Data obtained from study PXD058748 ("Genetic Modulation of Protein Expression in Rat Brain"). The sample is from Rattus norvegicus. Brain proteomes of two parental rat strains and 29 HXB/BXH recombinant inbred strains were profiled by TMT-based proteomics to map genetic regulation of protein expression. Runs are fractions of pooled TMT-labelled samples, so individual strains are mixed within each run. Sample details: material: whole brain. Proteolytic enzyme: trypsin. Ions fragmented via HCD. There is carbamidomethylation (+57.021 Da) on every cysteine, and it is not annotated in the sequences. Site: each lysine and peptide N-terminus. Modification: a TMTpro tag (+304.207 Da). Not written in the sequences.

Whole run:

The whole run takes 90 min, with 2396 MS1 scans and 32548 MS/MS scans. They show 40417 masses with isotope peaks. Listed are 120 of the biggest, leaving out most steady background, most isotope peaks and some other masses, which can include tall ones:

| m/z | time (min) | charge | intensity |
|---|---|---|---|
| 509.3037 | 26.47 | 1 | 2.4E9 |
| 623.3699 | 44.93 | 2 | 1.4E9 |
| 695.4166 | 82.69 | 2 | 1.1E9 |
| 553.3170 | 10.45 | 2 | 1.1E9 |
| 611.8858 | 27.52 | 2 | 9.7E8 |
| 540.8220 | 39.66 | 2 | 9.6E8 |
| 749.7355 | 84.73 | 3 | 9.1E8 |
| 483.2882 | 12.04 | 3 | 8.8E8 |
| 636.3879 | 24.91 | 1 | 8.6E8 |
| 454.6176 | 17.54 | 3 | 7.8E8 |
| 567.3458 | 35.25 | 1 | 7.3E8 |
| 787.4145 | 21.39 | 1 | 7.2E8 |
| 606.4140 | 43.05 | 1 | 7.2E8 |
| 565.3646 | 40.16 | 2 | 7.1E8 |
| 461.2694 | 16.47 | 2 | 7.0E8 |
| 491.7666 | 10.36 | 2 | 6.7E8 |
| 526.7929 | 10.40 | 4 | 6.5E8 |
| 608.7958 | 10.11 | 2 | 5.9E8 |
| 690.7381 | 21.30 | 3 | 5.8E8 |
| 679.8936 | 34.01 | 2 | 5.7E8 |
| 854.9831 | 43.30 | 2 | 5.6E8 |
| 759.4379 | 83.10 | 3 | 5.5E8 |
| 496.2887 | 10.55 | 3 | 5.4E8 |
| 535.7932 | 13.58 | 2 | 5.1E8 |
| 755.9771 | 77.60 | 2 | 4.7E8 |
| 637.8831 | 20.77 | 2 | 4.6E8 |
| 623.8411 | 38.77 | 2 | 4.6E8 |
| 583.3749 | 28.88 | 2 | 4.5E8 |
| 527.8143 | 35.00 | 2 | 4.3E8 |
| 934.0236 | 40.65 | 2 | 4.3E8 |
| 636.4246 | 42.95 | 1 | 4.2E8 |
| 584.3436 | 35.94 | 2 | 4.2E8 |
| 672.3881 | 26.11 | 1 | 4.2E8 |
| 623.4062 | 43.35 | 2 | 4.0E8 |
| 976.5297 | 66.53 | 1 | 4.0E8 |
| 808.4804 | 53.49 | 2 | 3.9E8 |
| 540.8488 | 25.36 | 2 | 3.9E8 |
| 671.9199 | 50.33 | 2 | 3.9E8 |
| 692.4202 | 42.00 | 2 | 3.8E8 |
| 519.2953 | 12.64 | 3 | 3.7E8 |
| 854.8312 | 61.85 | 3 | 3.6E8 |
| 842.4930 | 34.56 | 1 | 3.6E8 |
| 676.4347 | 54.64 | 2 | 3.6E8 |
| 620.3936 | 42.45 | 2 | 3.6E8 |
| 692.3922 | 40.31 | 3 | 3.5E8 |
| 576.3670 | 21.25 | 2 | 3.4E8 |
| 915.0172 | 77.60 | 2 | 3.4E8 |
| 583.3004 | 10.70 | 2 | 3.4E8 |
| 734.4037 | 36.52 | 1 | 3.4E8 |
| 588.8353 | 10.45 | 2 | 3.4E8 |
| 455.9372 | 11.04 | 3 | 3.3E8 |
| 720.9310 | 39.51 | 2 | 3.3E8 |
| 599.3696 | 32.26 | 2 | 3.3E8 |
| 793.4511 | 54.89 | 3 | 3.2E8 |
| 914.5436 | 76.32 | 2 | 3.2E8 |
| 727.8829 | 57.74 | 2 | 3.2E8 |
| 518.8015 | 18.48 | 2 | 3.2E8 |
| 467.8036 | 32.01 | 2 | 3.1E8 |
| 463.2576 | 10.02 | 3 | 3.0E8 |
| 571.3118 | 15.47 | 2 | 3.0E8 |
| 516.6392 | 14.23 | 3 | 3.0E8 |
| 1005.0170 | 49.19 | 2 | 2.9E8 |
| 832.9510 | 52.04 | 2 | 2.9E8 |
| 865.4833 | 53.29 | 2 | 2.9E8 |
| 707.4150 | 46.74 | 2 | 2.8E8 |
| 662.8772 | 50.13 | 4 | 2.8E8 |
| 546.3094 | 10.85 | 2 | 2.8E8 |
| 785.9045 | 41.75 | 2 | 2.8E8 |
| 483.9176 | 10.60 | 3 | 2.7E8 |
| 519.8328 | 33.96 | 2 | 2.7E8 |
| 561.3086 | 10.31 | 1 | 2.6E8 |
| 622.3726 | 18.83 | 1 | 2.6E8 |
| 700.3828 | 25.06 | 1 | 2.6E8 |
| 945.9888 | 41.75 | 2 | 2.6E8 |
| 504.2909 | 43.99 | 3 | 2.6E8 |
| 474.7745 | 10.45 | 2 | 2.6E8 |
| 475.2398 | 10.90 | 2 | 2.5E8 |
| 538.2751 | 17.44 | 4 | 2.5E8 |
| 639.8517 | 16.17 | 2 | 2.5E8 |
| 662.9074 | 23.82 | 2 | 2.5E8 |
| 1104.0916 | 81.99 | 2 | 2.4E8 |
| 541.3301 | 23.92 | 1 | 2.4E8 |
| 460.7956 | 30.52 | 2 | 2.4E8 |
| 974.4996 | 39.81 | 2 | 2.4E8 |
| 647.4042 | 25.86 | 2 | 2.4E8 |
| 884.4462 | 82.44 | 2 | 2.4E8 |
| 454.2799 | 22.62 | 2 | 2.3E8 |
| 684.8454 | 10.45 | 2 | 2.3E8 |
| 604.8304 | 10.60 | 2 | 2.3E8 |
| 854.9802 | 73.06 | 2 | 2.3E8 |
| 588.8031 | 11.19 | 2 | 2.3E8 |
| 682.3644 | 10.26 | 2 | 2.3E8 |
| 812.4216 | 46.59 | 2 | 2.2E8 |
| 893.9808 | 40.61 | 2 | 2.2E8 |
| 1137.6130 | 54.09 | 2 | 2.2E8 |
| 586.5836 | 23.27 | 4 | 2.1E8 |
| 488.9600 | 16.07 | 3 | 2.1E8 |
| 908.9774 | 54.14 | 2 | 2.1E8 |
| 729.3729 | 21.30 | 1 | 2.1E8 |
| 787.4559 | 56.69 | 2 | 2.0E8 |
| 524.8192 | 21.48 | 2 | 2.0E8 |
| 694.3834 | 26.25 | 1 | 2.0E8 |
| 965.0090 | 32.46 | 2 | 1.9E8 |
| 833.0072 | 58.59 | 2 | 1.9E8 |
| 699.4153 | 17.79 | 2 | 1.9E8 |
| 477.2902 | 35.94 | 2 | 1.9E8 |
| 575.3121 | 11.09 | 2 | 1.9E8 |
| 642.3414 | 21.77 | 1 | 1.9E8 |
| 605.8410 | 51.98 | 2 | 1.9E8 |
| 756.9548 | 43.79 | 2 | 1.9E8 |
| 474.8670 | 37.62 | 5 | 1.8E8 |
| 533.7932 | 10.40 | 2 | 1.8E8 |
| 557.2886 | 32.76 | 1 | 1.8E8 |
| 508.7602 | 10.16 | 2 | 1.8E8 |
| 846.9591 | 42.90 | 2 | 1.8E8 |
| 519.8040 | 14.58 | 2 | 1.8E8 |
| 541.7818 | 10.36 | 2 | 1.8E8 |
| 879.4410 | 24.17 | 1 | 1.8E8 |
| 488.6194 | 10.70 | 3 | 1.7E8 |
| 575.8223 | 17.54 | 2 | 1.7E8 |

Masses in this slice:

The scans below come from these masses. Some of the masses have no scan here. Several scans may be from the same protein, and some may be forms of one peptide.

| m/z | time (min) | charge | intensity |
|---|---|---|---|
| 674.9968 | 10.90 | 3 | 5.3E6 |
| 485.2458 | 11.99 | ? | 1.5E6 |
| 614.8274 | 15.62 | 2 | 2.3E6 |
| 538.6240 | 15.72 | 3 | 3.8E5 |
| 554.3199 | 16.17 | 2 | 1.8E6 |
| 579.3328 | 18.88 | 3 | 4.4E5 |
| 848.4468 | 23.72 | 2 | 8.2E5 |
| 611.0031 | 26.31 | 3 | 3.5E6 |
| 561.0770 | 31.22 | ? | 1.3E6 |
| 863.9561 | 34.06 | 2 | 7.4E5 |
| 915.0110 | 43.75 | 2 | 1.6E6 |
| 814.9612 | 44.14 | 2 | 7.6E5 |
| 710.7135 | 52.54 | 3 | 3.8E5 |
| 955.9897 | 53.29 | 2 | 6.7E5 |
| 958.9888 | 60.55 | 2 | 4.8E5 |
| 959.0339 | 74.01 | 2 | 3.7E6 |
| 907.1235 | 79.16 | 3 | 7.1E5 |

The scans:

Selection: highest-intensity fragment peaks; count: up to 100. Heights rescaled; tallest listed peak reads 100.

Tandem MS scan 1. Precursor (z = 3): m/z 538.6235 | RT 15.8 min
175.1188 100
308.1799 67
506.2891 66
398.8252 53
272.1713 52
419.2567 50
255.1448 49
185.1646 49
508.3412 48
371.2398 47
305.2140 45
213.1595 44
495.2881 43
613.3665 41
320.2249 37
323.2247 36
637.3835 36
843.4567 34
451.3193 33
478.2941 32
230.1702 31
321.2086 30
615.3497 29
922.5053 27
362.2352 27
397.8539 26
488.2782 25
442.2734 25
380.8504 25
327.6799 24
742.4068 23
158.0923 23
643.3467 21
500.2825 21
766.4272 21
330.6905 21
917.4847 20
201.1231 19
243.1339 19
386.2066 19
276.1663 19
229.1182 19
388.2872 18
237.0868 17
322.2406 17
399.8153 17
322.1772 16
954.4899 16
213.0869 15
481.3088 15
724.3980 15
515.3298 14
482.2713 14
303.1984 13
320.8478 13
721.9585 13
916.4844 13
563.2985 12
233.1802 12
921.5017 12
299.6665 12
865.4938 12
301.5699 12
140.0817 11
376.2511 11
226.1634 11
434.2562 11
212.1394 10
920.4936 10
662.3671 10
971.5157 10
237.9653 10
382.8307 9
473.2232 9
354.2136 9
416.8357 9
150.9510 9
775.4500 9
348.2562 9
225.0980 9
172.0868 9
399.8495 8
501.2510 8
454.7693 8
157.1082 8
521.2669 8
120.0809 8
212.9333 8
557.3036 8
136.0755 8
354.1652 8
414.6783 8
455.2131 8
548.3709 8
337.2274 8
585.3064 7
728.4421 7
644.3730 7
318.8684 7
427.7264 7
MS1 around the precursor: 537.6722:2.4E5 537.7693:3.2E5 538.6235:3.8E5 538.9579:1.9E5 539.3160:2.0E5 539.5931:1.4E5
Rank 1: NSHQTELEVPR 0.99
Matched peaks: 157.1082 y1-H2O; 158.0923 y1-NH3; 175.1188 y1; 255.1448 y2-NH3; 272.1713 y2; 305.2140 cleaved tag; 322.1772 b3^2+; 354.2136 y3-NH3; 371.2398 y3; 386.2066 b4^2+; 419.2567 b1; 427.7264 b5-H2O^2+; 473.2232 internal TELE; 478.2941 a2; 482.2713 y4-H2O; 488.2782 b2-H2O; 500.2825 y4; 501.2510 b6^2+; 506.2891 b2; 613.3665 y5; 615.3497 a3; 643.3467 b3; 724.3980 y6-H2O; 742.4068 y6; 843.4567 y7; 954.4899 y8-NH3; 971.5157 y8

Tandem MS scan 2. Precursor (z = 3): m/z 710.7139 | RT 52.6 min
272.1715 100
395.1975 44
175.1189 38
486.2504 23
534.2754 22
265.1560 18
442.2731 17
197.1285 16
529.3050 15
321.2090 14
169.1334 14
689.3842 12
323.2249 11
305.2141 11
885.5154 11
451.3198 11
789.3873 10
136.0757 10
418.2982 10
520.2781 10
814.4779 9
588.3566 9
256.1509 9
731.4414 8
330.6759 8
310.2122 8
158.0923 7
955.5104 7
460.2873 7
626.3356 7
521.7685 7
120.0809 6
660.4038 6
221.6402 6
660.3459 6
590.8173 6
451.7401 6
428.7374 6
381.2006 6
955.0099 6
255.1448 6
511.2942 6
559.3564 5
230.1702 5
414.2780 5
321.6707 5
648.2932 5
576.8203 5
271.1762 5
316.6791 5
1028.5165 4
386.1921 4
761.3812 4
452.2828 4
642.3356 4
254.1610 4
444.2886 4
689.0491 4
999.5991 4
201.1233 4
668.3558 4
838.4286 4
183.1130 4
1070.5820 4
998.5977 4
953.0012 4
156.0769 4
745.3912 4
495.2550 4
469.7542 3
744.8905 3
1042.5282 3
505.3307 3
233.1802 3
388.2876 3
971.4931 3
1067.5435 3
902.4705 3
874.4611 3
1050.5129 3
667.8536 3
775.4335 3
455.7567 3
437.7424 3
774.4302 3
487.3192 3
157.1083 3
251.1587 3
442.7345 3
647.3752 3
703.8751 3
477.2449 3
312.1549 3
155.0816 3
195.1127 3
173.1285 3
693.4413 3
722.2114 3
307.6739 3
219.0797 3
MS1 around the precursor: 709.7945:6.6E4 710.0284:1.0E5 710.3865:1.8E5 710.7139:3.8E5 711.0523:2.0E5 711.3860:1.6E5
Rank 1: HSMEISAPVLISSSDPR 0.99
Matched peaks: 157.1083 y1-H2O; 158.0923 y1-NH3; 169.1334 internal PV-CO; 173.1285 internal IS-CO; 175.1189 y1; 183.1130 internal IS-H2O; 197.1285 internal PV; 201.1233 internal IS; 219.0797 internal SM; 221.6402 b1^2+; 254.1610 y2-H2O; 255.1448 y2-NH3; 256.1509 b2-H2O^2+; 265.1560 b2^2+; 272.1715 y2; 305.2141 cleaved tag; 310.2122 internal PVL; 321.6707 b3-H2O^2+; 330.6759 b3^2+; 386.1921 b4-H2O^2+; 395.1975 b4^2+; 414.2780 a1; 442.2731 b1; 442.7345 b5-H2O^2+; 451.7401 b5^2+; 486.2504 b6-H2O^2+; 495.2550 b6^2+; 511.2942 b2-H2O; 521.7685 b7-H2O^2+; 529.3050 b2; 642.3356 b3-H2O; 648.2932 y6; 660.3459 b3; 761.3812 y7; 789.3873 b4; 874.4611 y8; 902.4705 b5; 971.4931 b6-H2O; 1042.5282 b7-H2O; 1070.5820 y10

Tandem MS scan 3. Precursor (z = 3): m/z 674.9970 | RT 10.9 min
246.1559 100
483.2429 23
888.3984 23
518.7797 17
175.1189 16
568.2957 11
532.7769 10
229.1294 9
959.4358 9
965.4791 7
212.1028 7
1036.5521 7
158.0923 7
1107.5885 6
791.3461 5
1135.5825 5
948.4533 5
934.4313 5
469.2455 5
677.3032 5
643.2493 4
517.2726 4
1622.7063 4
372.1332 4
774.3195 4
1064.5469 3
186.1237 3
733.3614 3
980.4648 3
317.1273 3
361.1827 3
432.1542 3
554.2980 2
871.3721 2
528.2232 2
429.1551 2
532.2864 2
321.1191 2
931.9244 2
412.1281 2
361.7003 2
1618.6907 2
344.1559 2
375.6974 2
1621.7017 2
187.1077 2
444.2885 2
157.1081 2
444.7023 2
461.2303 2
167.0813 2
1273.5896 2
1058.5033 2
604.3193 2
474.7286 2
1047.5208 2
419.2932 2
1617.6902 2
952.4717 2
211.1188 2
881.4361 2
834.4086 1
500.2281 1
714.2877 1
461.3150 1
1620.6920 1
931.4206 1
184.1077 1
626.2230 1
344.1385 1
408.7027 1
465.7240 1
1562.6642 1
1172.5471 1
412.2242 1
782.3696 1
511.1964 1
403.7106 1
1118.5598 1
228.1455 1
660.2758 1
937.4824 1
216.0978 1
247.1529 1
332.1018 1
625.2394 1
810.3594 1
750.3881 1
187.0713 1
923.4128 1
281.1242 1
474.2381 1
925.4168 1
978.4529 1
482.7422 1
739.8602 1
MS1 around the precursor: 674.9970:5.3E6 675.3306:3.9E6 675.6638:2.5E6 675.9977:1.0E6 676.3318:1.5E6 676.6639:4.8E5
Rank 1: RCETNVAPNCGVDAR 0.99
Matched peaks: 157.1081 y1-H2O; 158.0923 y1-NH3; 175.1189 y1; 184.1077 internal PN-CO; 187.0713 internal DA; 212.1028 internal PN; 216.0978 internal TN; 228.1455 y2-H2O; 229.1294 y2-NH3; 246.1559 y2; 317.1273 internal CGV; 332.1018 internal NCG; 344.1559 y3-NH3; 361.1827 y3; 372.1332 internal PNC; 375.6974 b3^2+; 429.1551 internal PNCG; 432.1542 internal CGVD; 444.7023 y8^2+; 461.3150 b1; 474.2381 b5-H2O^2+; 474.7286 b5-NH3^2+; 483.2429 b5^2+; 517.2726 y5; 528.2232 internal PNCGV; 532.7769 b6^2+; 568.2957 b7^2+; 604.3193 b2-NH3; 643.2493 internal PNCGVD; 660.2758 y6-NH3; 677.3032 y6; 733.3614 b3-NH3; 750.3881 b3; 774.3195 y7-NH3; 782.3696 b11^2+; 791.3461 y7; 834.4086 b4-NH3; 871.3721 y8-NH3; 888.3984 y8; 937.4824 a5; 948.4533 b5-NH3; 959.4358 y9; 965.4791 b5; 1036.5521 a6; 1047.5208 b6-NH3; 1058.5033 y10; 1064.5469 b6; 1107.5885 a7; 1118.5598 b7-NH3; 1135.5825 b7; 1172.5471 y11; 1273.5896 y12; 1562.6642 y14

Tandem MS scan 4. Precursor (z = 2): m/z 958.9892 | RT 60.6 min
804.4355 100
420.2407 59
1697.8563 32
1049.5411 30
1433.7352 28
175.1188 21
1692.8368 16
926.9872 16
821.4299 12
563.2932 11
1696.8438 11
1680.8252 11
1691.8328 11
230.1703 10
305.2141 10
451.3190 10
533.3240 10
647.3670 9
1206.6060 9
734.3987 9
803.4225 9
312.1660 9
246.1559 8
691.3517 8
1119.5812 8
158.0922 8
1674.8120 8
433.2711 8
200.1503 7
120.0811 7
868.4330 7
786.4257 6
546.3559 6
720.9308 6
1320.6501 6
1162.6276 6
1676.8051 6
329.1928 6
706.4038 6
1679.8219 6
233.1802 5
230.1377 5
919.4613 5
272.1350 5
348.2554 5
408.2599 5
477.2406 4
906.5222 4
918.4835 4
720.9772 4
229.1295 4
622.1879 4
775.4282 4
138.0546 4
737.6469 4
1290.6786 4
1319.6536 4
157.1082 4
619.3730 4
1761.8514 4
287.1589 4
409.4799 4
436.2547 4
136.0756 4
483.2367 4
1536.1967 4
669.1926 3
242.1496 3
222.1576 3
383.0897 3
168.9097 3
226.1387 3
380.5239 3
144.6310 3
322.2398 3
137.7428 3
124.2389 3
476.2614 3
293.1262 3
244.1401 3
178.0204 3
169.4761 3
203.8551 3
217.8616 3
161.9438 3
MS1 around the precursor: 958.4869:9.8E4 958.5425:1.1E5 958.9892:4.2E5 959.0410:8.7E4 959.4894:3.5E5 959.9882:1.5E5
Rank 1: DLNSSIDLQSFM(+15.99)AR 0.99
Matched peaks: 120.0811 imm F; 157.1082 y1-H2O; 158.0922 y1-NH3; 175.1188 y1; 229.1295 y2-NH3; 246.1559 y2; 305.2141 cleaved tag; 329.1928 y3-CH4SO; 420.2407 b1; 476.2614 y4-CH4SO; 533.3240 b2; 563.2932 y5-CH4SO; 619.3730 a3; 647.3670 b3; 691.3517 y6-CH4SO; 706.4038 a4; 734.3987 b4; 803.4225 b5-H2O; 804.4355 y7-CH4SO; 821.4299 b5; 868.4330 y7; 919.4613 y8-CH4SO; 926.9872 precursor-CH4SO^2+; 1049.5411 b7; 1119.5812 y10-CH4SO; 1162.6276 b8; 1206.6060 y11-CH4SO; 1290.6786 b9; 1320.6501 y12-CH4SO; 1433.7352 y13-CH4SO

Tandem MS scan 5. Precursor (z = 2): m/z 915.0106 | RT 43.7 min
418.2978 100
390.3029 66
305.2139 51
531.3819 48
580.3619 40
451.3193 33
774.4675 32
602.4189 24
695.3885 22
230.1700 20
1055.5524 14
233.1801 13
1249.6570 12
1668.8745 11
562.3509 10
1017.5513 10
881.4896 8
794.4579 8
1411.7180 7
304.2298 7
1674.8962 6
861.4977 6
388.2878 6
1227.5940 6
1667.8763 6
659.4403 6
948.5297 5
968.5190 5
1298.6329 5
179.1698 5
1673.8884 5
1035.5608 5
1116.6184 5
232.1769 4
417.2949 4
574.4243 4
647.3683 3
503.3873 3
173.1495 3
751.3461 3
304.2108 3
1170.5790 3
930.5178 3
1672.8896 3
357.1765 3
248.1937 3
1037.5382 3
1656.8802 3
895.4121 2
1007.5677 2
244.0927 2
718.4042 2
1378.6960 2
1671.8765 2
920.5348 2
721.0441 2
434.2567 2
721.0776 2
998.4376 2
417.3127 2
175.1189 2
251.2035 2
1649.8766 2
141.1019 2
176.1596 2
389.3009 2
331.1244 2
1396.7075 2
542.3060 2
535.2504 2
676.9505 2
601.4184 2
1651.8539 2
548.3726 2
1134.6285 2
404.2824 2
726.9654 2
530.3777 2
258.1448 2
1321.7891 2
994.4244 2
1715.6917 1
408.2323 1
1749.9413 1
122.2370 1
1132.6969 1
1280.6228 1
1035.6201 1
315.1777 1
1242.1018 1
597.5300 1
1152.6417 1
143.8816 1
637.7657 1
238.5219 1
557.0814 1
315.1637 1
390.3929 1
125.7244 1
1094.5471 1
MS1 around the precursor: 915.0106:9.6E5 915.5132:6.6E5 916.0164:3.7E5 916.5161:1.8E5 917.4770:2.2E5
Rank 1: ILAGDSSSVDEK 0.99
Matched peaks: 244.0927 internal AGD; 305.2139 cleaved tag; 331.1244 internal AGDS; 357.1765 internal LAGD; 390.3029 a1; 418.2978 b1; 451.3193 y1; 503.3873 a2; 531.3819 b2; 562.3509 y2-H2O; 574.4243 a3; 580.3619 y2; 602.4189 b3; 659.4403 b4; 695.3885 y3; 774.4675 b5; 794.4579 y4; 861.4977 b6; 881.4896 y5; 920.5348 a7; 930.5178 b7-H2O; 948.5297 b7; 968.5190 y6; 1007.5677 a8; 1017.5513 b8-H2O; 1035.5608 b8; 1037.5382 y7-H2O; 1055.5524 y7; 1116.6184 b9-H2O; 1134.6285 b9; 1170.5790 y8; 1227.5940 y9; 1249.6570 b10; 1280.6228 y10-H2O; 1298.6329 y10; 1378.6960 b11; 1411.7180 y11

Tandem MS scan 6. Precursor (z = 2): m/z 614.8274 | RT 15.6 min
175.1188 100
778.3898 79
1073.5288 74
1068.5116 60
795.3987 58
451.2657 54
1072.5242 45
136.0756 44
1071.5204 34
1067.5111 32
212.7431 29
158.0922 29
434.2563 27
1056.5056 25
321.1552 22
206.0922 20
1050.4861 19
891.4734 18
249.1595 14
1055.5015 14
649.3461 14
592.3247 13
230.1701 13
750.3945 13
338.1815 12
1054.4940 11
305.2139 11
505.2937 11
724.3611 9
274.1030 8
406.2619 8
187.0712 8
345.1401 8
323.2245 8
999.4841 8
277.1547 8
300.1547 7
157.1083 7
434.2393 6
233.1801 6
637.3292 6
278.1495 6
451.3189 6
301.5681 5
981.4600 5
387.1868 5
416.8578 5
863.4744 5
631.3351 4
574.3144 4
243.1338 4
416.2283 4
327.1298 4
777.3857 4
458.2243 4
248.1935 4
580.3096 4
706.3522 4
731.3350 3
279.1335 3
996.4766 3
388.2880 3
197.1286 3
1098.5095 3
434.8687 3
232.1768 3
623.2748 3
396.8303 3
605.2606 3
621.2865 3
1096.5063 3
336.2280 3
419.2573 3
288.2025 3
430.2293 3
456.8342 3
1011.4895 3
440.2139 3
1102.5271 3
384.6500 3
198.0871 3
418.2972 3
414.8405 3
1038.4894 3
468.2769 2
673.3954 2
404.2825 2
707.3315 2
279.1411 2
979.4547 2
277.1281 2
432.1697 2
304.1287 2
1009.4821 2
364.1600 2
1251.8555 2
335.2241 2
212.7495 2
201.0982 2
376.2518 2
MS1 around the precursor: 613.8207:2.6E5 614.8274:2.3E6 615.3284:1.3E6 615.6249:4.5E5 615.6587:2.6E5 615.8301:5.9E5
Rank 1: EASGELYR 0.99
Matched peaks: 136.0756 imm Y; 157.1083 y1-H2O; 158.0922 y1-NH3; 175.1188 y1; 187.0712 internal GE; 243.1338 internal EL; 249.1595 internal LY-CO; 274.1030 internal SGE; 277.1547 internal LY; 300.1547 internal GEL; 305.2139 cleaved tag; 321.1552 y2-NH3; 338.1815 y2; 345.1401 internal ASGE; 387.1868 internal SGEL; 406.2619 a1; 434.2393 y3-NH3; 434.2563 b1; 451.2657 y3; 505.2937 b2; 574.3144 b3-H2O; 580.3096 y4; 592.3247 b3; 631.3351 b4-H2O; 637.3292 y5; 649.3461 b4; 706.3522 y6-H2O; 707.3315 y6-NH3; 724.3611 y6; 750.3945 a5; 777.3857 y7-H2O; 778.3898 b5; 795.3987 y7; 863.4744 a6; 891.4734 b6

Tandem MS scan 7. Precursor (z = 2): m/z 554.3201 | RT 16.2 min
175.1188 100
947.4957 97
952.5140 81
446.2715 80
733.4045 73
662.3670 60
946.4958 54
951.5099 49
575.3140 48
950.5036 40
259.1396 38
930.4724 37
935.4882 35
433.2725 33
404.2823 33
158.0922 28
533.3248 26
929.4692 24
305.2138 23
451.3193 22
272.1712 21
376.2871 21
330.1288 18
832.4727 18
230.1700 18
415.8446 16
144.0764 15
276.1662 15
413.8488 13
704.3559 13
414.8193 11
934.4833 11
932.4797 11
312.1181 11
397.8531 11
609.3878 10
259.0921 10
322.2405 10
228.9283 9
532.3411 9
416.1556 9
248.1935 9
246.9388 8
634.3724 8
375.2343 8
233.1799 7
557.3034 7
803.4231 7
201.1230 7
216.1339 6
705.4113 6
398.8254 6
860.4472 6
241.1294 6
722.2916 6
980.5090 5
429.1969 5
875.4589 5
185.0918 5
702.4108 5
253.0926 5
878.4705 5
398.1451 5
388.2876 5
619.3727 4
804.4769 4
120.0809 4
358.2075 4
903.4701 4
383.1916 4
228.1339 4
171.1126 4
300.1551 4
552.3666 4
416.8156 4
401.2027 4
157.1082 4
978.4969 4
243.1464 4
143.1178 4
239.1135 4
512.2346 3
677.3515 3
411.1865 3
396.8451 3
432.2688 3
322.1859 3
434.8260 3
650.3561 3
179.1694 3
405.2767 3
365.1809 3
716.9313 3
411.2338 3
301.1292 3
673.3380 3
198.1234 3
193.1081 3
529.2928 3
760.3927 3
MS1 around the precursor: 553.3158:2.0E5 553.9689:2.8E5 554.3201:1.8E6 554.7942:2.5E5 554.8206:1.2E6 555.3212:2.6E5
Rank 1: VEEAVTR 0.98
Matched peaks: 157.1082 y1-H2O; 158.0922 y1-NH3; 175.1188 y1; 259.1396 y2-NH3; 276.1662 y2; 300.1551 internal EAV; 305.2138 cleaved tag; 312.1181 internal EEA-H2O; 330.1288 internal EEA; 358.2075 y3-NH3; 375.2343 y3; 376.2871 a1; 401.2027 internal EAVT; 404.2823 b1; 429.1969 internal EEAV; 446.2715 y4; 533.3248 b2; 557.3034 y5-H2O; 575.3140 y5; 634.3724 a3; 662.3670 b3; 704.3559 y6; 705.4113 a4; 733.4045 b4; 804.4769 a5; 832.4727 b5

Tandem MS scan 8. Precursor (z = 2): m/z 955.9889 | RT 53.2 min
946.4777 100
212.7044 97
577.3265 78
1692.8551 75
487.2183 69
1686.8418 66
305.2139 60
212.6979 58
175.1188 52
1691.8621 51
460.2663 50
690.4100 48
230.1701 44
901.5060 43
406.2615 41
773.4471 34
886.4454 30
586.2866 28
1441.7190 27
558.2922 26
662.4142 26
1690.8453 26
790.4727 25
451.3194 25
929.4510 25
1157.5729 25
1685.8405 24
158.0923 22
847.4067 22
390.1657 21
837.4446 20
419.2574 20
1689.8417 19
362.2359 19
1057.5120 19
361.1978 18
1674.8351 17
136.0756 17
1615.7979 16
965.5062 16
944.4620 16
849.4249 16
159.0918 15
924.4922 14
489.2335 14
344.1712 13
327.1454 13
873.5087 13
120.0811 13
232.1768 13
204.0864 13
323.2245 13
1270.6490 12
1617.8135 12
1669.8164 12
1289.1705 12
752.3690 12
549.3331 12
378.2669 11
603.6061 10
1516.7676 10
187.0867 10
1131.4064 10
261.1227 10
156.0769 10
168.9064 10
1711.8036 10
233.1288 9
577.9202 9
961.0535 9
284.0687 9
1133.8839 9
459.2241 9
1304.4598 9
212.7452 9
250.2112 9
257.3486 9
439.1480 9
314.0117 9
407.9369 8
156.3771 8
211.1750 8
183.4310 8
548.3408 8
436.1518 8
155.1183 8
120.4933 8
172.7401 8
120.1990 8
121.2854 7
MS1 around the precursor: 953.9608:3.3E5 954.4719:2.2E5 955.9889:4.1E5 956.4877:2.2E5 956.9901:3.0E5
Rank 1: TGNLM(+15.99)QPPYEVWR 0.99
Matched peaks: 136.0756 imm Y; 158.0923 y1-NH3; 159.0918 imm W; 175.1188 y1; 305.2139 cleaved tag; 344.1712 y2-NH3; 361.1978 y2; 378.2669 a1; 390.1657 internal PYE; 406.2615 b1; 460.2663 y3; 487.2183 internal PPYE; 489.2335 internal PYEV; 549.3331 a3; 577.3265 b3; 586.2866 internal PPYEV; 662.4142 a4; 690.4100 b4; 752.3690 y5; 773.4471 b5-CH4SO; 837.4446 b5; 849.4249 y6; 901.5060 b6-CH4SO; 929.4510 y7-NH3; 946.4777 y7; 965.5062 b6; 1057.5120 y8-NH3; 1157.5729 y9-CH4SO; 1270.6490 y10-CH4SO; 1441.7190 y12-CH4SO

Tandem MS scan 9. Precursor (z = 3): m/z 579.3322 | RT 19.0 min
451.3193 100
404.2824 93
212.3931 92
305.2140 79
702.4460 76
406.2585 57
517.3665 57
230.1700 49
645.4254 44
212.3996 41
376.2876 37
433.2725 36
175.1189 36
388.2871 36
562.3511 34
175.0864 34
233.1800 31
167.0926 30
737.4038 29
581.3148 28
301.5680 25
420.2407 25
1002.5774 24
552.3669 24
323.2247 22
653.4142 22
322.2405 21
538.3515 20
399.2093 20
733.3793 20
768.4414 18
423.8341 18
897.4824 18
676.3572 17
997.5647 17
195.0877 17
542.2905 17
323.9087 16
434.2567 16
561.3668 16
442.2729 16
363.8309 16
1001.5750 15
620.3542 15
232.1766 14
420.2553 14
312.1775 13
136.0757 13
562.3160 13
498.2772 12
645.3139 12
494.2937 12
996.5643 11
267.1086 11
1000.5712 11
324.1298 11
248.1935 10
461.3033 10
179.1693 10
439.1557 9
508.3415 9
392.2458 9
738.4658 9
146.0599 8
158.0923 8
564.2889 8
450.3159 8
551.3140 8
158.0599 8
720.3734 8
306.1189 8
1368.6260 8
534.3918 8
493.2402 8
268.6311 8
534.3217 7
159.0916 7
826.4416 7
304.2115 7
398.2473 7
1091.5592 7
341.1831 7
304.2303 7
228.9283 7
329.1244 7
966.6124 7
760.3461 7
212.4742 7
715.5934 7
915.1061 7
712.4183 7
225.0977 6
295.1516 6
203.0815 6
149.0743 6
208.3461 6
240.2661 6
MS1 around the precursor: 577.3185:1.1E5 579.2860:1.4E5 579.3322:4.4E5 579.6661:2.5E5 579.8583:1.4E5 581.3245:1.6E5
Rank 1: VLQGHEDTTK 0.99
Matched peaks: 305.2140 cleaved tag; 306.1189 internal GHE-H2O; 324.1298 internal GHE; 376.2876 a1; 404.2824 b1; 420.2553 b5^2+; 439.1557 internal GHED; 451.3193 y1; 517.3665 b2; 542.2905 b7^2+; 552.3669 y2; 645.4254 b3; 653.4142 y3; 702.4460 b4; 768.4414 y4; 897.4824 y5; 1091.5592 y7

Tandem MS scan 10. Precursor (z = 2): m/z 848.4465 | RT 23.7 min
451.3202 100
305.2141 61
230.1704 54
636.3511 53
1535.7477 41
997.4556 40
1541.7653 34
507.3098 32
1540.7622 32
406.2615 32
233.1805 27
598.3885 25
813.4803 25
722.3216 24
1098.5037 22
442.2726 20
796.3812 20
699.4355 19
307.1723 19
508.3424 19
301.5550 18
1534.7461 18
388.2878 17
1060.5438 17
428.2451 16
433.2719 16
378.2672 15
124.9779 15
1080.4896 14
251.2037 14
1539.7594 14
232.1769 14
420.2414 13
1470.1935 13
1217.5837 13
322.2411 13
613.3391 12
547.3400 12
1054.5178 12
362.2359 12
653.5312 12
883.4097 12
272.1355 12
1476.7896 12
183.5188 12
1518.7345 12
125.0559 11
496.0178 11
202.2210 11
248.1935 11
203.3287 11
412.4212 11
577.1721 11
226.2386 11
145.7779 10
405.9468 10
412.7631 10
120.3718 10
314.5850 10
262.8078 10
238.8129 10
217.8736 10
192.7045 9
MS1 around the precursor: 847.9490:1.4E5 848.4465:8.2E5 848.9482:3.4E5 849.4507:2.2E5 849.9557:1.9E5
Rank 1: TTECSNTFK 0.99
Matched peaks: 305.2141 cleaved tag; 378.2672 a1; 406.2615 b1; 451.3202 y1; 507.3098 b2; 598.3885 y2; 636.3511 b3; 699.4355 y3; 796.3812 b4; 813.4803 y4; 883.4097 b5; 997.4556 b6; 1060.5438 y6; 1080.4896 b7-H2O; 1098.5037 b7

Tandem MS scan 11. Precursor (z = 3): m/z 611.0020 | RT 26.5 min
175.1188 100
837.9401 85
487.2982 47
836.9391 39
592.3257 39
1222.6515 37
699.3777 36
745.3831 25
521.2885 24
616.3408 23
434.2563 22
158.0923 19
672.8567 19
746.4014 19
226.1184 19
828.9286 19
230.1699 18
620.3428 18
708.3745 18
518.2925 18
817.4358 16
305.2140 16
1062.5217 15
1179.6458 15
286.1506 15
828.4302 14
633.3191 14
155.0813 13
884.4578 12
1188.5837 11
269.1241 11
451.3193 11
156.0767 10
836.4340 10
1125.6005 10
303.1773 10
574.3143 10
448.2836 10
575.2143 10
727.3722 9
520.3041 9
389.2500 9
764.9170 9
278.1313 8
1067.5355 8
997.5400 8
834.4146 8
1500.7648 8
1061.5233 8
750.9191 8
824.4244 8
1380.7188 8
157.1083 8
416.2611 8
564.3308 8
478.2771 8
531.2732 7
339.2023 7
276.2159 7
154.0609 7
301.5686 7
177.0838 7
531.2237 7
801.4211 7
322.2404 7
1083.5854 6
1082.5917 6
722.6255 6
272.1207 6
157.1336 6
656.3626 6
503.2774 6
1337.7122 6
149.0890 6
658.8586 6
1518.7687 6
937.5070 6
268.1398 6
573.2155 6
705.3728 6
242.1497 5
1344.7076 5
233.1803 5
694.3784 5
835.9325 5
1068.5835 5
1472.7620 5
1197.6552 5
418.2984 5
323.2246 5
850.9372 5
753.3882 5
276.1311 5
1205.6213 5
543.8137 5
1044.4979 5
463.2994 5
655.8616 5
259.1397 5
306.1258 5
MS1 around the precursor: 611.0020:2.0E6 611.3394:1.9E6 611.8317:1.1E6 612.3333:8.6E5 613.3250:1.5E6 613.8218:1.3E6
Rank 1: ESAPGALREEALQR 0.99
Matched peaks: 155.0813 internal PG; 157.1083 y1-H2O; 158.0923 y1-NH3; 175.1188 y1; 226.1184 internal APG; 242.1497 internal LQ; 286.1506 y2-NH3; 303.1773 y2; 305.2140 cleaved tag; 339.2023 internal PGAL; 416.2611 y3; 434.2563 b1; 487.2982 y4; 503.2774 b2-H2O; 521.2885 b2; 543.8137 b8^2+; 564.3308 a3; 574.3143 b3-H2O; 592.3257 b3; 616.3408 y5; 620.3428 y11^2+; 655.8616 y12^2+; 656.3626 y12^2+ M+1; 672.8567 b10^2+; 699.3777 y13^2+; 708.3745 b11^2+; 727.3722 y6-H2O; 745.3831 y6; 746.4014 b5; 764.9170 b12^2+; 817.4358 b6; 884.4578 y7-NH3; 997.5400 y8-NH3; 1068.5835 y9-NH3; 1125.6005 y10-NH3; 1197.6552 b9-H2O; 1222.6515 y11-NH3; 1344.7076 b10; 1380.7188 y13-NH3

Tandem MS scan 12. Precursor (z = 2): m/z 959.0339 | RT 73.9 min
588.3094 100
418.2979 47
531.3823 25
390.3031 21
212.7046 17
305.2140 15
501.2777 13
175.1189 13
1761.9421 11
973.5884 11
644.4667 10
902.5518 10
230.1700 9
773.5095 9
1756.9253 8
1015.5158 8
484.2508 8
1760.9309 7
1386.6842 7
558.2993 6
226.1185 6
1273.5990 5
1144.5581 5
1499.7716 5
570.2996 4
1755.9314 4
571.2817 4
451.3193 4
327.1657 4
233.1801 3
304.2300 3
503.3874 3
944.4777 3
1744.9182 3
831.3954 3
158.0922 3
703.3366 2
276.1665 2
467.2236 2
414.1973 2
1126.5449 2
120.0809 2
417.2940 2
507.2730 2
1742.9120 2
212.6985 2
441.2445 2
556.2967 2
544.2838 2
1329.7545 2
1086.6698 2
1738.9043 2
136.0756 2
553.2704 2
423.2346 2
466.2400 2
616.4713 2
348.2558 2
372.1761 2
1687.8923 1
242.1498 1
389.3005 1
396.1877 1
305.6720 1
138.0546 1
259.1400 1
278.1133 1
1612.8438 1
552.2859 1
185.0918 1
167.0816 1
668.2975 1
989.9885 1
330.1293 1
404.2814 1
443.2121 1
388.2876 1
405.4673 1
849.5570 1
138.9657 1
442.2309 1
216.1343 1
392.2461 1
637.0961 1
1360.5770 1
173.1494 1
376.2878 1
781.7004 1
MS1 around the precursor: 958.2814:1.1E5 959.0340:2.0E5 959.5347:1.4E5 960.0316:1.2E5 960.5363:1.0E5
Rank 1: LLLEEALQDSPQTR 0.99
Matched peaks: 158.0922 y1-NH3; 167.0816 internal SP-H2O; 175.1189 y1; 185.0918 internal SP; 226.1185 internal PQ; 242.1498 internal LQ; 259.1400 y2-NH3; 276.1665 y2; 305.2140 cleaved tag; 327.1657 internal PQT; 330.1293 internal EEA; 372.1761 internal LEE; 390.3031 a1; 414.1973 internal SPQT; 418.2979 b1; 442.2309 internal EALQ; 443.2121 internal LEEA; 484.2508 y4-NH3; 501.2777 y4; 503.3874 a2; 531.3823 b2; 570.2996 y5-H2O; 571.2817 y5-NH3; 588.3094 y5; 616.4713 a3; 644.4667 b3; 703.3366 y6; 773.5095 b4; 831.3954 y7; 902.5518 b5; 944.4777 y8; 973.5884 b6; 1015.5158 y9; 1086.6698 b7; 1126.5449 y10-H2O; 1144.5581 y10; 1273.5990 y11; 1329.7545 b9; 1386.6842 y12; 1499.7716 y13

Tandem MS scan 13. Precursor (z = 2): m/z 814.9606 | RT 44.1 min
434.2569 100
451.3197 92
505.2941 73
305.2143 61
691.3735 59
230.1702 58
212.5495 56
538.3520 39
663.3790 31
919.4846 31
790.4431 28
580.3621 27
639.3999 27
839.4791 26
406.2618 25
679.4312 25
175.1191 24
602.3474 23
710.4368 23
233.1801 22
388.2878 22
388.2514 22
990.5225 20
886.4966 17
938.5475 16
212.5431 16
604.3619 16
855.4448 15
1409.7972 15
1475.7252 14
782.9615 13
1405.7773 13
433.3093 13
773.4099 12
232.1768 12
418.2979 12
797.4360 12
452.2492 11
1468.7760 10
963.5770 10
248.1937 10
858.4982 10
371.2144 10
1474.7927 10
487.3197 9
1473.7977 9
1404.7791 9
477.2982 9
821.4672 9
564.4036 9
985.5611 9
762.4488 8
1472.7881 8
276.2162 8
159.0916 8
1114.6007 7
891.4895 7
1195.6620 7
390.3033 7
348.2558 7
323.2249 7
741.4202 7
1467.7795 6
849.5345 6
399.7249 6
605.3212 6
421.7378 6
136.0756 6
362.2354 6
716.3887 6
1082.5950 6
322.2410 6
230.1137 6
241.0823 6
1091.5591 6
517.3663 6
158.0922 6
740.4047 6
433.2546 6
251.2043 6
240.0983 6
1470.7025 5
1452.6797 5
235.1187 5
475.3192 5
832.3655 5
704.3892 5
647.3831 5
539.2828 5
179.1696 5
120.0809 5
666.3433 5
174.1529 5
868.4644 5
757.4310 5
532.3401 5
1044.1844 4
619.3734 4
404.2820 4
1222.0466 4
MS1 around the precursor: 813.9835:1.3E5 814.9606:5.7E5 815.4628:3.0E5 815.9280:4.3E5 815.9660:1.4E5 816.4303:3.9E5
Rank 1: EAWVEATSK 0.99
Matched peaks: 159.0916 imm W; 305.2143 cleaved tag; 406.2618 a1; 433.3093 y1-H2O; 434.2569 b1; 451.3197 y1; 477.2982 a2; 505.2941 b2; 538.3520 y2; 639.3999 y3; 663.3790 a3; 691.3735 b3; 710.4368 y4; 762.4488 a4; 790.4431 b4; 821.4672 y5-H2O; 839.4791 y5; 891.4895 a5; 919.4846 b5; 938.5475 y6; 990.5225 b6; 1091.5591 b7; 1195.6620 y8

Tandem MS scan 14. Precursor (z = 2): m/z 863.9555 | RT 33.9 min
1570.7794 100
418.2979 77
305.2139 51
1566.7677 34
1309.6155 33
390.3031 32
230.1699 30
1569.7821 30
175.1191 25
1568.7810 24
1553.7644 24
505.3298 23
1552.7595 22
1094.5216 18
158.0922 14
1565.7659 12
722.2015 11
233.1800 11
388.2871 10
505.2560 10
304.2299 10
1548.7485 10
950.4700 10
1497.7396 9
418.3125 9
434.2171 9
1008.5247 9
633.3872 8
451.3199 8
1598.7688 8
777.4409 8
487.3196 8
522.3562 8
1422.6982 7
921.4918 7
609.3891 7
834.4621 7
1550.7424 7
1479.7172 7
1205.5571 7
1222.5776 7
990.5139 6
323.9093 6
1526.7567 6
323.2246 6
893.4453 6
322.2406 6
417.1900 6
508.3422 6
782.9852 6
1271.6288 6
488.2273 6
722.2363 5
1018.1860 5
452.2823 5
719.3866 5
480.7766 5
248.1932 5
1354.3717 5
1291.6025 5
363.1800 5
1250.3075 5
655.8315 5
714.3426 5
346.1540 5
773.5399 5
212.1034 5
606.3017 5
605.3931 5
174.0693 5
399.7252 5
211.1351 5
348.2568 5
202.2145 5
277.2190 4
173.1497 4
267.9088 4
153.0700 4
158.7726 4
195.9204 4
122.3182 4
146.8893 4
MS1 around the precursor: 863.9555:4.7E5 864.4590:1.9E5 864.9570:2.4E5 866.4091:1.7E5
Rank 1: LSQGSGSSITAAGMR 0.99
Matched peaks: 158.0922 y1-NH3; 175.1191 y1; 305.2139 cleaved tag; 346.1540 y3-NH3; 363.1800 y3; 390.3031 a1; 417.1900 y4-NH3; 418.2979 b1; 434.2171 y4; 487.3196 b2-H2O; 488.2273 y5-NH3; 505.2560 y5; 505.3298 b2; 605.3931 a3; 606.3017 y6; 633.3872 b3; 719.3866 y7; 777.4409 b5; 834.4621 b6; 893.4453 y9; 921.4918 b7; 950.4700 y10; 990.5139 b8-H2O; 1008.5247 b8; 1094.5216 y12; 1205.5571 y13-NH3; 1222.5776 y13; 1291.6025 y14-H2O; 1309.6155 y14

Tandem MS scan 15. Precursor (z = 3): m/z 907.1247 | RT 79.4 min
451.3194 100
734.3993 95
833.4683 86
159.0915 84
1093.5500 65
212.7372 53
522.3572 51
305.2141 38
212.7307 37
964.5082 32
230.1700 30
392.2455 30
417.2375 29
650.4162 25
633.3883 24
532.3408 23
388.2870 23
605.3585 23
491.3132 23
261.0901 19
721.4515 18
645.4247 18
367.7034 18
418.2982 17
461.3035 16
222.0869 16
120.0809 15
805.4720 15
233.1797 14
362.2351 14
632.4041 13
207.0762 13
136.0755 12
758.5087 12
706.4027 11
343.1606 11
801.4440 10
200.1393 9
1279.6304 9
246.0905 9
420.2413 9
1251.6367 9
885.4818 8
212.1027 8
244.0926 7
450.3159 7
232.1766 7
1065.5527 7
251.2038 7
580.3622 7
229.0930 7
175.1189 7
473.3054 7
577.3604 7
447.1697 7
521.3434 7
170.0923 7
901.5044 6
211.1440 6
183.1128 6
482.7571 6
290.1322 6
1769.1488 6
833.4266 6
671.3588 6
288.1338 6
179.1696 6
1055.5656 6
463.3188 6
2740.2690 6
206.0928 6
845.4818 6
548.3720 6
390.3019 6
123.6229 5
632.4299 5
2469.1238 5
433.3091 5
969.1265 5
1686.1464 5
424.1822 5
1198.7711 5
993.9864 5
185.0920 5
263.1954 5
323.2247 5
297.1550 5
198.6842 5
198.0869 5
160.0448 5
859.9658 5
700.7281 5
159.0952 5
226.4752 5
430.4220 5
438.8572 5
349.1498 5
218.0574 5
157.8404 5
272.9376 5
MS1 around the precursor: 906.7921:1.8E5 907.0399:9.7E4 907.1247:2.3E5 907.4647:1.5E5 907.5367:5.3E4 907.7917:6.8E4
Rank 1: SVNEVMEWMNNVM(+15.99)NAQAK 0.75; SVNEVMEWM(+15.99)NNVMNAQAK 0.25
Matched peaks for the first candidate: 159.0915 imm W; 229.0930 internal NN; 244.0926 internal NE; 246.0905 internal MN; 261.0901 internal ME; 305.2141 cleaved tag; 343.1606 internal VNE; 392.2455 b1; 433.3091 y1-H2O; 447.1697 internal MEW; 451.3194 y1; 463.3188 a2; 473.3054 b2-H2O; 491.3132 b2; 522.3572 y2; 577.3604 a3; 605.3585 b3; 632.4041 y3-H2O; 633.3883 y3-NH3; 650.4162 y3; 706.4027 a4; 721.4515 y4; 734.3993 b4; 805.4720 a5; 833.4683 b5; 964.5082 b6; 1065.5527 a7; 1093.5500 b7; 1251.6367 a8; 1279.6304 b8

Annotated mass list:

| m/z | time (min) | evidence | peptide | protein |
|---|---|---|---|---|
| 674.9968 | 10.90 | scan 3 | RCETNVAPNCGVDAR | Prkce |
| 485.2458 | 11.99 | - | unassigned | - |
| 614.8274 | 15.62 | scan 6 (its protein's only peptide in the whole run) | EASGELYR | Kirrel3 (rests on one peptide) |
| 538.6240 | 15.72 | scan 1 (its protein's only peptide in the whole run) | NSHQTELEVPR | Frs2 (rests on one peptide) |
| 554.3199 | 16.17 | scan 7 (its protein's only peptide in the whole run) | VEEAVTR | Hspbap1 (rests on one peptide) |
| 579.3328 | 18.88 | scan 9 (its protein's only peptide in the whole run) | VLQGHEDTTK | Tbc1d8 (rests on one peptide) |
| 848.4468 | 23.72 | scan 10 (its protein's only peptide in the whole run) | TTECSNTFK | Smu1 (rests on one peptide) |
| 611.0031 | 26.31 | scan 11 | ESAPGALREEALQR | Ggt7 |
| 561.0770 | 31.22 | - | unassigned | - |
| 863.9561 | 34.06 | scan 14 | LSQGSGSSITAAGMR | Syngap1 |
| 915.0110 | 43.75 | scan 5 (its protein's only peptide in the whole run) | ILAGDSSSVDEK | Unc13c (rests on one peptide) |
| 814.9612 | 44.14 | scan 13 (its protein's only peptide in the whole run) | EAWVEATSK | Top3b (rests on one peptide) |
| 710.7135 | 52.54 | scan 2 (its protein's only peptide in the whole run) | HSMEISAPVLISSSDPR | Sh3rf3 (rests on one peptide) |
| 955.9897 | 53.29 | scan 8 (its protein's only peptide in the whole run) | TGNLM(+15.99)QPPYEVWR | Stxbp5l (rests on one peptide) |
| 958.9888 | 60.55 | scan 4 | DLNSSIDLQSFM(+15.99)AR | Syngap1 |
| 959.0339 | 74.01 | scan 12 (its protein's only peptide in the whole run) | LLLEEALQDSPQTR | Appl2 (rests on one peptide) |
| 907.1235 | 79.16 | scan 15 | SVNEVMEWMNNVM(+15.99)NAQAK (site uncertain) | Hsph1 |

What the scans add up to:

- Scans 4 and 14: 2 peptides of Ras/Rap GTPase-activating protein SynGAP (Syngap1, Q9QUH6). These scans cover residues 762-775 and 891-905 of its 1308 residues.